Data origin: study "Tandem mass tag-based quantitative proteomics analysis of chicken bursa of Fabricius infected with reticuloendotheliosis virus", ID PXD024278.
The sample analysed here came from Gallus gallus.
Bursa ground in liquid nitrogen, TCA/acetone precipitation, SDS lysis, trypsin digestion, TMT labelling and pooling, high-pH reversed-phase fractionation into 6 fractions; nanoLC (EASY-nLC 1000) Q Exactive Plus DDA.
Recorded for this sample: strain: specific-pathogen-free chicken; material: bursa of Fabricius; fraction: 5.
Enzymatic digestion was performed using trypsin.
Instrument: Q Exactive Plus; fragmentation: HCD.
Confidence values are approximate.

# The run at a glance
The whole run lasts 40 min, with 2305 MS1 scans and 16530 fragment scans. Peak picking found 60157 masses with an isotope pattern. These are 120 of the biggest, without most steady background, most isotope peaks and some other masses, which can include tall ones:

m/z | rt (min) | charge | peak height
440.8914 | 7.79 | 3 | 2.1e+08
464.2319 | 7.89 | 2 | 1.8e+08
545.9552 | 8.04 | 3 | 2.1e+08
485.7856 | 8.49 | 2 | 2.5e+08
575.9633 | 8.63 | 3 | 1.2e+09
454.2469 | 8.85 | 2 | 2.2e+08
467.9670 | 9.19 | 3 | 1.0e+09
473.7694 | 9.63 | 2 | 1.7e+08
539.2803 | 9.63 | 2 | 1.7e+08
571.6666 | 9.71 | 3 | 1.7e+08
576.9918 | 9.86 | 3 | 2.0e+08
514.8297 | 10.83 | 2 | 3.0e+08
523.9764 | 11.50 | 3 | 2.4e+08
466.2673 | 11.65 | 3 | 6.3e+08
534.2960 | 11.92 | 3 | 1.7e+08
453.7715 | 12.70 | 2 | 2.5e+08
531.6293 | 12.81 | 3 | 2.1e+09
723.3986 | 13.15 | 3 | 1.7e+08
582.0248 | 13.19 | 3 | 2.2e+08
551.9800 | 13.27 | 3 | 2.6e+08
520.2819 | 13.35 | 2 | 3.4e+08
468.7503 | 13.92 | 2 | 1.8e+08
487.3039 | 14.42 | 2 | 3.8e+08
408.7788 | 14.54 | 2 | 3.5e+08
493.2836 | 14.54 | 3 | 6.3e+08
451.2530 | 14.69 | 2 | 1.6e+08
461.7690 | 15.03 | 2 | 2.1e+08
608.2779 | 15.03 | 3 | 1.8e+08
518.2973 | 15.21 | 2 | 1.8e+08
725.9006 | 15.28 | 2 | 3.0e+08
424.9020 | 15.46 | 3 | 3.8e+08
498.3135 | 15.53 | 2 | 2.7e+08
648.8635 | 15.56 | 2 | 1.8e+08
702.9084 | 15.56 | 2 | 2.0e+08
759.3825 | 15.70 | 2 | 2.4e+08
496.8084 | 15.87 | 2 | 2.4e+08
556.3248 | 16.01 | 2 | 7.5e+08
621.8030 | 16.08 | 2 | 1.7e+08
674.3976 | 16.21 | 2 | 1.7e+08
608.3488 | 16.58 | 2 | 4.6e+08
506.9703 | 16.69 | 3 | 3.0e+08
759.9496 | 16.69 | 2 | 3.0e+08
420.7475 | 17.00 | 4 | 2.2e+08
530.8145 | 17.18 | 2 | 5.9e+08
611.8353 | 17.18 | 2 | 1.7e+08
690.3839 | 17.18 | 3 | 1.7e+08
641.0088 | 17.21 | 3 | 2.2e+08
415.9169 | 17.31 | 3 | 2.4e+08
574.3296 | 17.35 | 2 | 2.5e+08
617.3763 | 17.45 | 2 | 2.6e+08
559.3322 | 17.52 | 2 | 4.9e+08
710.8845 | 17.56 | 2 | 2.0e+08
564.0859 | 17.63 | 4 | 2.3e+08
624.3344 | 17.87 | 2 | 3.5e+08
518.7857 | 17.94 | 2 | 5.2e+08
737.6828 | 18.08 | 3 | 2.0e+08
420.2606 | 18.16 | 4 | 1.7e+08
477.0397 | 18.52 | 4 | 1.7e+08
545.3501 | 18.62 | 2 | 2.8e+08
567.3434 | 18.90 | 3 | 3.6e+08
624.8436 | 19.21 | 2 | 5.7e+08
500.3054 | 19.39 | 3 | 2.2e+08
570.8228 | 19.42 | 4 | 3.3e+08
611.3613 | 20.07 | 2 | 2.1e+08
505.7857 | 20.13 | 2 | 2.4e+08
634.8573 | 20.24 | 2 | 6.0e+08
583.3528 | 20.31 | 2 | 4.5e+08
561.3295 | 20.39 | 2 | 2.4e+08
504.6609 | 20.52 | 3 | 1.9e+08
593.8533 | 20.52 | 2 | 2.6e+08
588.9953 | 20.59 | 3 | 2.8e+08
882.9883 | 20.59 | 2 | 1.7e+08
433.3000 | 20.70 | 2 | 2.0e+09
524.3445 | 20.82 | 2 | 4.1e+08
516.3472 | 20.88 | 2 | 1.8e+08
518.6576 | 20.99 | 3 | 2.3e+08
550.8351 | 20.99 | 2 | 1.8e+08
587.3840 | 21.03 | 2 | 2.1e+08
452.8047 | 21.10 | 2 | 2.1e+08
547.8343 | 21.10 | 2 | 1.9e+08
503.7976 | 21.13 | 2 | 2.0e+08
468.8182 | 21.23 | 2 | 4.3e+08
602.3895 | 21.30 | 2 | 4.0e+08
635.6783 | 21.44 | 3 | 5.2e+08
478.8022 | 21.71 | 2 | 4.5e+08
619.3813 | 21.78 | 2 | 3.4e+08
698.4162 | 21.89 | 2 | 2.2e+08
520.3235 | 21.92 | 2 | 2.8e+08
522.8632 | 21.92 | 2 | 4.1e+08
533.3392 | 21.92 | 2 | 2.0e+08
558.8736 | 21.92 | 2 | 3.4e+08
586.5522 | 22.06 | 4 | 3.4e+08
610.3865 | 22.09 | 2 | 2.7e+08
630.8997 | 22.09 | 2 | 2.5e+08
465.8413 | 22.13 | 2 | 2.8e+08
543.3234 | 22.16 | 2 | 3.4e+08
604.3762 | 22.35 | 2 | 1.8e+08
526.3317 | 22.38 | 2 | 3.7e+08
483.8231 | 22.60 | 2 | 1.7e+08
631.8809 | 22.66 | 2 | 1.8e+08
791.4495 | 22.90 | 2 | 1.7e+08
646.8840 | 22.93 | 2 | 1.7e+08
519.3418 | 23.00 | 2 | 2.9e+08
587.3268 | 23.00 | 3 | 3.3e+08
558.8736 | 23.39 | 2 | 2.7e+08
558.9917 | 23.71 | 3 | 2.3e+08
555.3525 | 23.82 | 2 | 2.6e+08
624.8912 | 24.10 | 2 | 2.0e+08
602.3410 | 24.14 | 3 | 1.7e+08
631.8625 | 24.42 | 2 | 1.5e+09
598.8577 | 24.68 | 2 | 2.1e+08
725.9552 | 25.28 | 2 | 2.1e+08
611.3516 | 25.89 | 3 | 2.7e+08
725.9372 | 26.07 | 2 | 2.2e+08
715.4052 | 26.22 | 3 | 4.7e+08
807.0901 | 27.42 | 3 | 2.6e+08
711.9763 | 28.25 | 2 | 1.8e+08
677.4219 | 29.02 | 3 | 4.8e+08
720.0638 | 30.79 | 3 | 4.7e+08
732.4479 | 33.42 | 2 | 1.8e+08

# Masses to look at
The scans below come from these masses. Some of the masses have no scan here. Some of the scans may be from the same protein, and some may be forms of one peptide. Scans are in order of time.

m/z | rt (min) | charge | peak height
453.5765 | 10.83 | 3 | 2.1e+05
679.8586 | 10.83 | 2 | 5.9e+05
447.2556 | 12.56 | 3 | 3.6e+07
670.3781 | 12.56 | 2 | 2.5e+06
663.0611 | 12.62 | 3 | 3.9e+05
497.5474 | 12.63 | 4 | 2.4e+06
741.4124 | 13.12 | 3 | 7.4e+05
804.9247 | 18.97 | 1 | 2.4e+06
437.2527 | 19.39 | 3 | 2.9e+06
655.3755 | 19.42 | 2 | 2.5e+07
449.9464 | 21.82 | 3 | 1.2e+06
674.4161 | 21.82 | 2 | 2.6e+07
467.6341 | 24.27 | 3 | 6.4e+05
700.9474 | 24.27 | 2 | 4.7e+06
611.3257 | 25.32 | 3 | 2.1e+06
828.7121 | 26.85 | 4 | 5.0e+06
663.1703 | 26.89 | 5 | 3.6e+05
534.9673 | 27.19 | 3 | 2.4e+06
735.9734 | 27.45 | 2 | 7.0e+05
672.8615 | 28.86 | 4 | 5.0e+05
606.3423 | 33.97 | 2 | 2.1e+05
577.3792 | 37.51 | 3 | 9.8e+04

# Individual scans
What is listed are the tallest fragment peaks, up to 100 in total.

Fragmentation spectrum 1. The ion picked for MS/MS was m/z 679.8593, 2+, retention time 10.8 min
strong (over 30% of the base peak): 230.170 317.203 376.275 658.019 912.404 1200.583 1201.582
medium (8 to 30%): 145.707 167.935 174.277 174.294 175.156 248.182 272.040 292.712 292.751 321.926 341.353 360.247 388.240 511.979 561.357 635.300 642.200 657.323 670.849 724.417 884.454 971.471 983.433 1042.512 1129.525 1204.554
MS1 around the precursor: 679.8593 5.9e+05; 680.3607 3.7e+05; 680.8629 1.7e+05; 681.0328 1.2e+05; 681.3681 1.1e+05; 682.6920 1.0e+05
Peak assignments:
y1: 376.275
y3: 561.357
y4: 724.417
y5: 884.454
y6: 971.471
y7: 1042.512
b1: 317.203
b2: 388.240
b4: 635.300
b6: 912.404
b7: 983.433
a2: 360.247
precursor-H2O++: 670.849
whole tag: 230.170
Top hit: (+229.16)-SASC(+57.02)YNAK(+229.16) 0.99

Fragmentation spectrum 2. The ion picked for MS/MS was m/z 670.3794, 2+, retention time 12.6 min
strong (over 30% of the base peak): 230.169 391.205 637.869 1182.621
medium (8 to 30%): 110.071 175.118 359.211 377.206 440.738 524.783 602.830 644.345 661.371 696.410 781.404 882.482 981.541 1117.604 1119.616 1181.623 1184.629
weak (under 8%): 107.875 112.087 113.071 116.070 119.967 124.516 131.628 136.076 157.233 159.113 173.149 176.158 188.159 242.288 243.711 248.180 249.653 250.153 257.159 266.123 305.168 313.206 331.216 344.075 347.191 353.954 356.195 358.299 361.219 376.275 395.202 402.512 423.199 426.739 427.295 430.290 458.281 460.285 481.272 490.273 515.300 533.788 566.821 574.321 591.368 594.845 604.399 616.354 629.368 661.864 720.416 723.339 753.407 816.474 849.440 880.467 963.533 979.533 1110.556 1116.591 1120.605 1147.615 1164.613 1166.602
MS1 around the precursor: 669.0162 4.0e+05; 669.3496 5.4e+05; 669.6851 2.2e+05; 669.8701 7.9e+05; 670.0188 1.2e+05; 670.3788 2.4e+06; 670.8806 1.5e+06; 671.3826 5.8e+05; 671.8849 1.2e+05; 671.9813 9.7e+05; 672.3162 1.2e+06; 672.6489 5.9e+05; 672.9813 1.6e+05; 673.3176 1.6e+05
Peak assignments:
y1: 175.118
y3: 361.219
y4: 460.285
y6: 696.410
y8: 882.482
y9: 981.541
b1: 359.211
b2: 458.281
b3: 515.300
b4: 644.345
b5: 781.404
b5++: 391.205
b6: 880.467
b6++: 440.738
b7: 979.533
b7++: 490.273
b8++: 533.788
y2-NH3: 257.159
y9-H2O: 963.533
b7-H2O++: 481.272
b8-H2O++: 524.783
b9-H2O: 1147.615
b9-H2O++: 574.321
a1: 331.216
a2: 430.290
a5: 753.407
precursor-H2O++: 661.371
precursor-NH3++: 661.864
int. VGEH: 423.199
immonium H: 110.071
immonium R-NH3: 112.087
whole tag: 230.169
Top hit: (+229.16)-EVGEHVVSVR 0.99

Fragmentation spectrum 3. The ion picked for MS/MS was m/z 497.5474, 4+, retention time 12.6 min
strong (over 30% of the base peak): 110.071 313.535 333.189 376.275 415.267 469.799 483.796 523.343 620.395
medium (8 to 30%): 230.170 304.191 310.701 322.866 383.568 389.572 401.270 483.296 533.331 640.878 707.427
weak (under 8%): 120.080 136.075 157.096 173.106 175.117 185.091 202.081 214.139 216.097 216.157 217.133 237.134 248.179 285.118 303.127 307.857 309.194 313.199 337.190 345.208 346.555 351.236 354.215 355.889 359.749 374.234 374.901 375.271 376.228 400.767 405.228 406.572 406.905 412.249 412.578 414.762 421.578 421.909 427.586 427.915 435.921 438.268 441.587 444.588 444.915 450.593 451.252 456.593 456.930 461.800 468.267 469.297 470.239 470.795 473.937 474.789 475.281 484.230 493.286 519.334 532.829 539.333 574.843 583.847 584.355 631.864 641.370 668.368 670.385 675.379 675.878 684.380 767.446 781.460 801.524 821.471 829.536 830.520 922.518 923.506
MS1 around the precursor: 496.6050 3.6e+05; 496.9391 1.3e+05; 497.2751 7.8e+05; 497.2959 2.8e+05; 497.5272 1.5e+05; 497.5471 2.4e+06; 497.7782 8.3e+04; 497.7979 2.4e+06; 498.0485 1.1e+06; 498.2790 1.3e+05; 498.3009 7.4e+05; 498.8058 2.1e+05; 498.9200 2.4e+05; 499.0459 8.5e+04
Peak assignments:
y1: 376.275
y2: 523.343
y3: 620.395
y3++: 310.701
y4: 707.427
y4++: 354.215
y5: 821.471
y6: 922.518
b3++: 351.236
b4++: 415.267
b5++: 483.796
b5+++: 322.866
b6++: 533.331
b6+++: 355.889
b7+++: 389.572
b8++: 640.878
b8+++: 427.586
b9+++: 456.593
y4-H2O++: 345.208
b5-H2O++: 474.789
b5-NH3++: 475.281
b8-H2O++: 631.864
b9-NH3++: 675.878
precursor-NH3++++: 493.286
int. SP-CO: 157.096
int. SP: 185.091
int. NS: 202.081
int. TN: 216.097
int. HV: 237.134
int. TNS-H2O: 285.118
int. TNS: 303.127
immonium H: 110.071
immonium F: 120.080
whole tag: 230.170
b9+++ isotope: 456.930
Top hit: (+229.16)-K(+229.16)GGQHVTNSPFK(+229.16) 0.99

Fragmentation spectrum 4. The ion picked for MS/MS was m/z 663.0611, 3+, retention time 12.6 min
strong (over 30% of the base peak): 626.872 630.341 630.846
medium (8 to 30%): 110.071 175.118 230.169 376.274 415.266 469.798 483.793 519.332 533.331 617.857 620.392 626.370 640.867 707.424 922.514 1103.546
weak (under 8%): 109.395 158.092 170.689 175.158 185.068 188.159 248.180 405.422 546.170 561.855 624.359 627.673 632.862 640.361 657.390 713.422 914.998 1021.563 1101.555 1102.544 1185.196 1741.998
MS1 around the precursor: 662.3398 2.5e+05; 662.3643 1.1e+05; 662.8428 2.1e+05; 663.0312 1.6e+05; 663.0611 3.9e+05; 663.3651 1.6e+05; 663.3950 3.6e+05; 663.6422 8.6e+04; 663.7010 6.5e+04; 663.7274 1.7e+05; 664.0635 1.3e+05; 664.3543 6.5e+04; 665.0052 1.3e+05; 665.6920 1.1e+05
Same neutral mass as scan 3, in a different charge state and at about the same time. The peaks in common include scan 3's b4++, b5++, b6++, b8++, y1, y3, y4 and y6.
Peak assignments:
y1: 376.274
y3: 620.392
y4: 707.424
y6: 922.514
b4++: 415.266
b5++: 483.793
b6++: 533.331
b8++: 640.867
precursor-NH3+++: 657.390
immonium H: 110.071
whole tag: 230.169
Top hit: (+229.16)-K(+229.16)GGQHVTNSPFK(+229.16) 0.99

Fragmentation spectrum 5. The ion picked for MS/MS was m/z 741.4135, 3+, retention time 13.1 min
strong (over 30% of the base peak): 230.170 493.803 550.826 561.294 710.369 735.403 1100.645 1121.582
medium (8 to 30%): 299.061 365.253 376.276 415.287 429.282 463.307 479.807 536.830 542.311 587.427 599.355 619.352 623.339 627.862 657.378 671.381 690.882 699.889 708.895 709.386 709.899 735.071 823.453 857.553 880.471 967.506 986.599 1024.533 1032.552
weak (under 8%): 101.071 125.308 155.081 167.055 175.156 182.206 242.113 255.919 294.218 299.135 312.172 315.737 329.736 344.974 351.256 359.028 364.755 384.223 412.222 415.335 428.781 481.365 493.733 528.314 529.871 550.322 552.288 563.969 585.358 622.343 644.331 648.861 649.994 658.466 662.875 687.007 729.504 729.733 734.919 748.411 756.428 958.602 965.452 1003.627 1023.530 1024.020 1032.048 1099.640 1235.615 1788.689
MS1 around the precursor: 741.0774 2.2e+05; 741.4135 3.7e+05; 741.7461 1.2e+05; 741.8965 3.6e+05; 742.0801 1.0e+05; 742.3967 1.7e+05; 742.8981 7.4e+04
Peak assignments:
y1: 376.276
y2: 463.307
y3: 623.339
y3++: 312.172
y4: 710.369
y5: 823.453
y6: 880.471
y7: 967.506
y8: 1024.533
y9: 1121.582
y9++: 561.294
y10: 1235.615
b1: 587.427
b1++: 294.218
b2: 658.466
b2++: 329.736
b3: 729.504
b3++: 365.253
b4: 857.553
b4++: 429.282
b5: 986.599
b5++: 493.803
b6: 1100.645
b6++: 550.826
b7++: 599.355
b8++: 627.862
b9++: 671.381
b10++: 699.889
b11++: 756.428
y9-H2O++: 552.288
b6-NH3++: 542.311
b8-NH3++: 619.352
b9-NH3++: 662.875
b10-H2O++: 690.882
a5: 958.602
precursor-H2O+++: 735.071
precursor-NH3+++: 735.403
int. PG: 155.081
int. PGS: 242.113
int. PGSG: 299.135
immonium Q: 101.071
whole tag: 230.170
Top hit: (+229.16)-K(+229.16)AAQENPGSGLSC(+57.02)SK(+229.16) with an M+1 precursor 0.99

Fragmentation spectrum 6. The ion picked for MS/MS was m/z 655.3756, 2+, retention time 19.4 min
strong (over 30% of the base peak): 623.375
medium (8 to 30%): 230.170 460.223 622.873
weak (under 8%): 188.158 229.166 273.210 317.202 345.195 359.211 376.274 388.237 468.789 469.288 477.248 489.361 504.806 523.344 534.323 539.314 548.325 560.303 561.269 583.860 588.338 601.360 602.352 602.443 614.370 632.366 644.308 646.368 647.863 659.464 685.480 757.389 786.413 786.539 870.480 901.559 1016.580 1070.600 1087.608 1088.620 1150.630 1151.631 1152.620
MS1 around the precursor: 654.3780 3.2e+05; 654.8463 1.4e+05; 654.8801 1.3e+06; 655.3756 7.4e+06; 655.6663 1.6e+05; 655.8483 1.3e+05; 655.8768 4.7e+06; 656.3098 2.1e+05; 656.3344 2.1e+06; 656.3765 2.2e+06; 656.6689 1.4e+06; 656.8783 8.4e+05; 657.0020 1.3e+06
Peak assignments:
y1: 376.274
y2: 489.361
y3: 602.443
b1: 345.195
b2: 460.223
b3: 561.269
y4-CH4SO: 685.480
y6-CH4SO: 901.559
b4-CH4SO: 644.308
b5-CH4SO: 757.389
b6-CH4SO: 870.480
a1: 317.202
precursor-CH4SO++: 623.375
precursor-H2O++: 646.368
whole tag: 230.170
Top hit: (+229.16)-DDTM(+15.99)LLK(+229.16) 0.90

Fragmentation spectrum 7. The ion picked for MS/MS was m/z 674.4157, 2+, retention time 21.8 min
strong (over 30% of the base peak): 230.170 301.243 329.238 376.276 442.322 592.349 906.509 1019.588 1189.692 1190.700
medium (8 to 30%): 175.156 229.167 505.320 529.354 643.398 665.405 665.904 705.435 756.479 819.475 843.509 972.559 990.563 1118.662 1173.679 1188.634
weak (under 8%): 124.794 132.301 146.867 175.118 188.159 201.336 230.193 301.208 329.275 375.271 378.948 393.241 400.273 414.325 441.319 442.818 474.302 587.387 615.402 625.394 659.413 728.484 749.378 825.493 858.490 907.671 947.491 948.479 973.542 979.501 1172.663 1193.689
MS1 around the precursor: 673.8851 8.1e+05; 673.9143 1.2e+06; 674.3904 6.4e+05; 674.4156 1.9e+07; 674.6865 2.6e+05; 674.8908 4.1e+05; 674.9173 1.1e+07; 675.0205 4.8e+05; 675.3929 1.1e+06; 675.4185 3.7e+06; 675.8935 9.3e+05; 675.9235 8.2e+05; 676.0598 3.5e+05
Peak assignments:
y1: 376.276
y2: 505.320
y3: 592.349
y4: 705.435
y5: 819.475
y6: 906.509
y7: 1019.588
b1: 329.238
b2: 442.322
b3: 529.354
b4: 643.398
b5: 756.479
b6: 843.509
b7: 972.559
b6-H2O: 825.493
a1: 301.243
a2: 414.325
a4: 615.402
a5: 728.484
precursor-H2O++: 665.405
precursor-NH3++: 665.904
whole tag: 230.170
Top hit: (+229.16)-VLSNLSEK(+229.16) 0.99

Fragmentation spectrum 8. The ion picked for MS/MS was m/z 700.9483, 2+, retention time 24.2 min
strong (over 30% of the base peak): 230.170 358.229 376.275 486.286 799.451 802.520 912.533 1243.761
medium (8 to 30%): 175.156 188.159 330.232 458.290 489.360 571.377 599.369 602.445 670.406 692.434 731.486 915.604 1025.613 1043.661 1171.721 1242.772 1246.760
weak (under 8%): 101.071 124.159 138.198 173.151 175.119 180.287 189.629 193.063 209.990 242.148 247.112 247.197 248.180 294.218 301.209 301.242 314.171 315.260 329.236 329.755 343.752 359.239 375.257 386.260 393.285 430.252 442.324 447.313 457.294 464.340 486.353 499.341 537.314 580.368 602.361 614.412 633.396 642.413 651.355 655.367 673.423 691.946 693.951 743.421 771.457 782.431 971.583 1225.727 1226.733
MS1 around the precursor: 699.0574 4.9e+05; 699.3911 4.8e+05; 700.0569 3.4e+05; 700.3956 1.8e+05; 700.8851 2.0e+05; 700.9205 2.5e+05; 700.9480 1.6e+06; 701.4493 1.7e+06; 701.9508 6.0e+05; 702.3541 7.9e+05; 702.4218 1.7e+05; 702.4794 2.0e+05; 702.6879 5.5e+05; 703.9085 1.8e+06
Peak assignments:
y1: 376.275
y2: 489.360
y3: 602.445
y4: 731.486
y5: 802.520
y6: 915.604
y7: 1043.661
b1: 358.229
b2: 486.286
b3: 599.369
b4: 670.406
b5: 799.451
b6: 912.533
b7: 1025.613
b5-NH3: 782.431
a1: 330.232
a2: 458.290
a3: 571.377
a4: 642.413
a5: 771.457
precursor-H2O++: 691.946
precursor-NH3++: 692.434
int. QI: 242.148
int. IAE: 314.171
immonium Q: 101.071
whole tag: 230.170
Top hit: (+229.16)-QQIAEIIK(+229.16) 0.99

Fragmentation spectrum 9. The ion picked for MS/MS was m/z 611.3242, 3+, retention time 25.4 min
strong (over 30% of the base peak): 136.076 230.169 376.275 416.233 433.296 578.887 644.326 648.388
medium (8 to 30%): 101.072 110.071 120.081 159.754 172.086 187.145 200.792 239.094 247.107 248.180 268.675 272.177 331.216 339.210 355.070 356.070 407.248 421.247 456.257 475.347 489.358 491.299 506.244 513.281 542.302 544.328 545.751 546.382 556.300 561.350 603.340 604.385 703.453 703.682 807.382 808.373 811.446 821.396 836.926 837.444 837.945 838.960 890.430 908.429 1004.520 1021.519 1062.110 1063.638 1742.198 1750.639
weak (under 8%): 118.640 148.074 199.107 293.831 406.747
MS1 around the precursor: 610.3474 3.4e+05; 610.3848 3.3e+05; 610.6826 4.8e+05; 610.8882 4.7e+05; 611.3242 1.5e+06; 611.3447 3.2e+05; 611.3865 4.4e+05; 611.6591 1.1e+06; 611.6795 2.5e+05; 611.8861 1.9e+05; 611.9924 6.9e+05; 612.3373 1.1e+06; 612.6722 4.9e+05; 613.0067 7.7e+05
Peak assignments:
y1: 376.275
y2: 433.296
y3: 561.350
y4: 648.388
y5: 811.446
b2: 416.233
b3: 513.281
b4: 644.326
b5: 807.382
b6: 908.429
b7: 1021.519
y3-NH3: 544.328
b6-H2O: 890.430
immonium Q: 101.072
immonium Y: 136.076
whole tag: 230.169
Top hit: (+229.16)-ADPMYTLYSQGK(+229.16) 0.99

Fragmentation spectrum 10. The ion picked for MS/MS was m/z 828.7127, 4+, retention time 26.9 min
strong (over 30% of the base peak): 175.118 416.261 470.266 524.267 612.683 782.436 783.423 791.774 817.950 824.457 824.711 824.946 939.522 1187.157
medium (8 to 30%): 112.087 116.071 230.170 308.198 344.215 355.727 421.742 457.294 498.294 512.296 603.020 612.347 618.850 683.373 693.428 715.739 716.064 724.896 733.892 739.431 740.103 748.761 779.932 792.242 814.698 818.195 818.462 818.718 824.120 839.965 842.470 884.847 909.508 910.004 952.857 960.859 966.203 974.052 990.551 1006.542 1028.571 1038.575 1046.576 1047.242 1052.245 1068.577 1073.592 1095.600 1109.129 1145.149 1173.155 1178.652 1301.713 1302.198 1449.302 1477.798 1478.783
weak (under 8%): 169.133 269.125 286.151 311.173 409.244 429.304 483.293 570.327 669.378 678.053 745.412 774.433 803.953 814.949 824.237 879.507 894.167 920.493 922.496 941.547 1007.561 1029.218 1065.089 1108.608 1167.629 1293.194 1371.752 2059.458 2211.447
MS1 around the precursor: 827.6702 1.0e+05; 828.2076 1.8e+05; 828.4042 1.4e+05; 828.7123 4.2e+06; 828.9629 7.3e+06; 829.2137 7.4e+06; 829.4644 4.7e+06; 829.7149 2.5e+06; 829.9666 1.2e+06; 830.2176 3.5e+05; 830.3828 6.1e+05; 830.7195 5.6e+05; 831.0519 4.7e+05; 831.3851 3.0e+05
Peak assignments:
y1: 175.118
y3: 416.261
y6: 745.412
y7: 842.470
y7++: 421.742
y8: 939.522
y8++: 470.266
y9: 1068.577
y10: 1167.629
y13: 1477.798
y17++: 974.052
y18++: 1038.575
y19++: 1095.600
y20++: 1145.149
y23++: 1301.713
b1: 344.215
b2: 457.294
b4++: 355.727
b7++: 512.296
b9++: 618.850
b10++: 683.373
b11++: 733.892
b12++: 783.423
b13++: 839.965
b14+++: 612.347
b17+++: 715.739
b18+++: 748.761
b19++: 1187.157
b19+++: 791.774
b20+++: 824.120
b22+++: 894.167
b24+++: 966.203
b26+++: 1046.576
y2-NH3: 286.151
y8-NH3: 922.496
y23-NH3++: 1293.194
b4-NH3: 693.428
b7-NH3: 1006.542
b11-H2O++: 724.896
b12-H2O++: 774.433
b14-NH3++: 909.508
b16-NH3++: 1007.561
b19-NH3++: 1178.652
a2: 429.304
precursor-NH3++++: 824.457
int. PPL: 308.198
int. PVN: 311.173
int. PPLT: 409.244
int. PPLTD: 524.267
immonium R-NH3: 112.087
whole tag: 230.170
b14+++ isotope: 612.683
precursor-NH3++++ isotope: 824.711
b14-NH3++ isotope: 910.004
Top hit: (+229.16)-NLPRPSEVNETVLRPVNVEPPLTDLQR 0.99

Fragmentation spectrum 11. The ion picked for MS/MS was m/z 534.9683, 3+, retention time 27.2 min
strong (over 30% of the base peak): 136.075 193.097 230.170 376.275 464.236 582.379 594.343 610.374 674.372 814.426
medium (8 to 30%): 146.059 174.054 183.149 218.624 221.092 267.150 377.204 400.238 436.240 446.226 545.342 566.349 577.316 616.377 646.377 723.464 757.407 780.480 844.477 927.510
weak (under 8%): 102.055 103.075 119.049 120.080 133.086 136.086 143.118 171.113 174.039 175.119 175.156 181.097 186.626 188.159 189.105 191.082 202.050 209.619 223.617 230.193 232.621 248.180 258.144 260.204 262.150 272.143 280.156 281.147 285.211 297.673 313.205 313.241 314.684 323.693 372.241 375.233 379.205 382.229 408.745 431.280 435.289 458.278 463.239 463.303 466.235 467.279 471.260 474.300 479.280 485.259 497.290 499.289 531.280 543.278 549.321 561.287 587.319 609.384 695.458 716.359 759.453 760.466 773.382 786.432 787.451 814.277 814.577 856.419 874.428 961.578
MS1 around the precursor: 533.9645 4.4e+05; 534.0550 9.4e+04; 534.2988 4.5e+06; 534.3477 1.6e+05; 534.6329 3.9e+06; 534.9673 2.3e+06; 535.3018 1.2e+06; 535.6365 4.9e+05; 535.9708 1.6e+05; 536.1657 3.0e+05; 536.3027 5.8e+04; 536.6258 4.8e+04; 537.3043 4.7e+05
Peak assignments:
y1: 175.119
y2: 262.150
y3: 375.233
y4: 474.300
y5: 545.342
y6: 616.377
b2: 458.278
b3: 587.319
b4: 716.359
b5: 773.382
b6: 874.428
b6-H2O: 856.419
immonium E: 102.055
whole tag: 230.170
Top hit: (+229.16)-VEEEGTLAAVLSR 0.90

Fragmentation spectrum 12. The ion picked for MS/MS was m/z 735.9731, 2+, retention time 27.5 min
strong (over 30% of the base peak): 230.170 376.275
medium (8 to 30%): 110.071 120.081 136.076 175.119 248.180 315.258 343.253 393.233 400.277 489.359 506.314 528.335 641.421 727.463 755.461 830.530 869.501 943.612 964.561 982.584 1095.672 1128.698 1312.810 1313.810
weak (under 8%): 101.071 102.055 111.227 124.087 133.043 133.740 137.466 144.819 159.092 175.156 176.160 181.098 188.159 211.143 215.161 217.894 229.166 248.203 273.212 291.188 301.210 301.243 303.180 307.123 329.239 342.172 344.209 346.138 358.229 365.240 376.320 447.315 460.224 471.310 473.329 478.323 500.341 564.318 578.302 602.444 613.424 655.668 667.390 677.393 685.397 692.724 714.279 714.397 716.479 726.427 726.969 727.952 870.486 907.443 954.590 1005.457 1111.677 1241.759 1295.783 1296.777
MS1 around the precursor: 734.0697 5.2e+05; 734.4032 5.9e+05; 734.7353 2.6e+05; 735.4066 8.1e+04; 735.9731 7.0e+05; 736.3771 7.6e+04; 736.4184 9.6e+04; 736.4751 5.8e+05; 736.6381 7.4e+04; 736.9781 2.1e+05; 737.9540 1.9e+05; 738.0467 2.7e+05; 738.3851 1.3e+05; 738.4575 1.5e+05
Peak assignments:
y1: 376.275
y2: 489.359
y3: 602.444
y4: 716.479
y5: 830.530
y6: 943.612
y8: 1128.698
b1: 343.253
b2: 400.277
b3: 528.335
b4: 641.421
b5: 755.461
b6: 869.501
b7: 982.584
b8: 1095.672
y8-NH3: 1111.677
a1: 315.258
a3: 500.341
a4: 613.424
a7: 954.590
precursor-H2O++: 726.969
precursor-NH3++: 727.463
immonium Q: 101.071
whole tag: 230.170
Top hit: (+229.16)-IGQLNNIIK(+229.16) 0.99

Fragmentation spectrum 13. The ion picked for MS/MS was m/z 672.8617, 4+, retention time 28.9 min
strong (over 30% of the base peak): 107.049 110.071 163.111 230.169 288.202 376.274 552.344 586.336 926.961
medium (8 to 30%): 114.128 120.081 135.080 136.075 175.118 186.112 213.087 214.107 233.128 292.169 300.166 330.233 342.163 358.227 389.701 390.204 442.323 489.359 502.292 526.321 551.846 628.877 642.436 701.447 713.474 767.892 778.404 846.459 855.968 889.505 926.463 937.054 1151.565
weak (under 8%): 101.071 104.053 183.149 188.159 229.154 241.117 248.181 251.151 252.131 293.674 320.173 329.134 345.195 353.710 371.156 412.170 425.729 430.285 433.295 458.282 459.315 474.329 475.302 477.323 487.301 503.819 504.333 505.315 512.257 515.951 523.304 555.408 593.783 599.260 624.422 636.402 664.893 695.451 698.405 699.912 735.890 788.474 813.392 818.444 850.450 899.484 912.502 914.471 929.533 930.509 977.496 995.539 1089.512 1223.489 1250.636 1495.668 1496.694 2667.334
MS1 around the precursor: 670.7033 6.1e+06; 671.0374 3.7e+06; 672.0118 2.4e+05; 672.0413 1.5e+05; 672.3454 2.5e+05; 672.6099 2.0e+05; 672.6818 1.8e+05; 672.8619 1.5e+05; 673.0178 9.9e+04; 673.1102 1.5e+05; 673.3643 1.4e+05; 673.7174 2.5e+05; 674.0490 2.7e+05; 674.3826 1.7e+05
Peak assignments:
y1: 175.118
y8: 899.484
y10: 1151.565
y11: 1250.636
y15++: 855.968
b1: 345.195
b2: 458.282
b3: 586.336
b5: 846.459
b6: 977.496
a2: 430.285
immonium Q: 101.071
immonium M: 104.053
immonium H: 110.071
immonium Y: 136.075
whole tag: 230.169
Top hit: (+229.16)-DLQPYMPILHVHDSLIPAQDR with an M+1 precursor 0.80

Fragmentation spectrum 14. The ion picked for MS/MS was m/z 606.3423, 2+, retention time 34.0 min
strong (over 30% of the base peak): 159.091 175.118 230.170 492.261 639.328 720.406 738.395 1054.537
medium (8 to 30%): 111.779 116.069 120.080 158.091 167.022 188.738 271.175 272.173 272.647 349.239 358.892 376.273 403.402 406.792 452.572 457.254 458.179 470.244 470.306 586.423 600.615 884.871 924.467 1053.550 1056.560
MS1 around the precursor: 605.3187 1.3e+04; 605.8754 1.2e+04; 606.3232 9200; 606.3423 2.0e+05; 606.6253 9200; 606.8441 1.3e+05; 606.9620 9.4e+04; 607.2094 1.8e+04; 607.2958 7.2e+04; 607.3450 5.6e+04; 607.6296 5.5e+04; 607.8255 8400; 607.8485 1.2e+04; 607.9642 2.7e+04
Peak assignments:
y1: 175.118
y5: 720.406
b2: 492.261
b3: 639.328
b4: 738.395
b5: 924.467
y1-NH3: 158.091
y2-NH3: 271.175
y3-NH3: 457.254
a1: 349.239
immonium F: 120.080
immonium W: 159.091
whole tag: 230.170
Top hit: (+229.16)-FDFVWLR 0.95

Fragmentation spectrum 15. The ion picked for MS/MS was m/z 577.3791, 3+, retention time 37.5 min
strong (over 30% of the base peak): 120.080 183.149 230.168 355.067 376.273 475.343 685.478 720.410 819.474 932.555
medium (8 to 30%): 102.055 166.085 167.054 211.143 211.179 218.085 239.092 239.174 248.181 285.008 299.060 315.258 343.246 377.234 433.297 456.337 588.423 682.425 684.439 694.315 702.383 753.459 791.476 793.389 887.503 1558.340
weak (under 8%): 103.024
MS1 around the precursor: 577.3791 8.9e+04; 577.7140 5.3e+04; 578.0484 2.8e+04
Peak assignments:
y1: 376.273
y2: 475.343
y3: 588.423
y4: 685.478
y4++: 343.246
b1: 377.234
b4: 720.410
b5: 819.474
b6: 932.555
int. IP-CO: 183.149
int. IP: 211.143
immonium E: 102.055
immonium F: 120.080
whole tag: 230.168
Top hit: (+229.16)-FLTEVLIPIVK(+229.16) 0.99

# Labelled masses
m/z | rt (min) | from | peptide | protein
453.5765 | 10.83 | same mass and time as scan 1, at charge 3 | (+229.16)-SASC(+57.02)YNAK(+229.16) | TMLHE
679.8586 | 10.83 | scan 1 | (+229.16)-SASC(+57.02)YNAK(+229.16) | TMLHE
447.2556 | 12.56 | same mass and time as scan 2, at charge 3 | (+229.16)-EVGEHVVSVR | CgABP260 (Q90WF0)
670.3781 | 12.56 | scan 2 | (+229.16)-EVGEHVVSVR | CgABP260 (Q90WF0)
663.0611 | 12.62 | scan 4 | (+229.16)-K(+229.16)GGQHVTNSPFK(+229.16) | CgABP260 (Q90WF0)
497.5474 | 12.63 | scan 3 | (+229.16)-K(+229.16)GGQHVTNSPFK(+229.16) | CgABP260 (Q90WF0)
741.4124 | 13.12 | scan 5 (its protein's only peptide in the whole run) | (+229.16)-K(+229.16)AAQENPGSGLSC(+57.02)SK(+229.16) with an M+1 precursor | NADB-LER3 (rests on one peptide)
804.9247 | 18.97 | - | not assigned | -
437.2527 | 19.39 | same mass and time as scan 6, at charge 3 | (+229.16)-DDTM(+15.99)LLK(+229.16) | HSPD1
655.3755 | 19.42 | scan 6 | (+229.16)-DDTM(+15.99)LLK(+229.16) | HSPD1
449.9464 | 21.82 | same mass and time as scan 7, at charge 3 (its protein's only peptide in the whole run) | (+229.16)-VLSNLSEK(+229.16) | NADB-LER3 (rests on one peptide)
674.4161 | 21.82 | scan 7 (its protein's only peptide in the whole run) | (+229.16)-VLSNLSEK(+229.16) | NADB-LER3 (rests on one peptide)
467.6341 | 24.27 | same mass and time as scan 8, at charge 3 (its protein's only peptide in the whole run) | (+229.16)-QQIAEIIK(+229.16) | PUM3 (rests on one peptide)
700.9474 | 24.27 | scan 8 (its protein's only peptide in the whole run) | (+229.16)-QQIAEIIK(+229.16) | PUM3 (rests on one peptide)
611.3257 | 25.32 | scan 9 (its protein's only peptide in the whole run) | (+229.16)-ADPMYTLYSQGK(+229.16) | GANC (rests on one peptide)
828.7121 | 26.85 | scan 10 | (+229.16)-NLPRPSEVNETVLRPVNVEPPLTDLQR | CDC5L
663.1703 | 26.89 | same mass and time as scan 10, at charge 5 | (+229.16)-NLPRPSEVNETVLRPVNVEPPLTDLQR | CDC5L
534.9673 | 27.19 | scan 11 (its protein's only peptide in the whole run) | (+229.16)-VEEEGTLAAVLSR | CYBB (rests on one peptide)
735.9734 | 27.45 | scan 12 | (+229.16)-IGQLNNIIK(+229.16) | SMC5
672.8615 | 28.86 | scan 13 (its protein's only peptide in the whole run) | (+229.16)-DLQPYMPILHVHDSLIPAQDR with an M+1 precursor (uncertain) | LEMD3, if the peptide is right (rests on one peptide)
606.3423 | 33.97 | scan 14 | (+229.16)-FDFVWLR | TMLHE
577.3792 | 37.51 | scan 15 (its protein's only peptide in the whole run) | (+229.16)-FLTEVLIPIVK(+229.16) | MED23 (rests on one peptide)

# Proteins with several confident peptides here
- Scans 1 and 14: 2 peptides of Trimethyllysine dioxygenase, mitochondrial (TMLHE, Q5F4B3). These scans cover residues 68-74 and 79-86 of its 418 residues.
- Scans 2, 3 and 4: 2 peptides of CgABP260 (Q90WF0). These scans cover residues 1950-1971 of its 2658 residues.
- Scans 5 and 7: 2 peptides of NADB-LER3 (NADB-LER3, F1N9C1). These scans cover residues 137-151 and 237-244 of its 259 residues.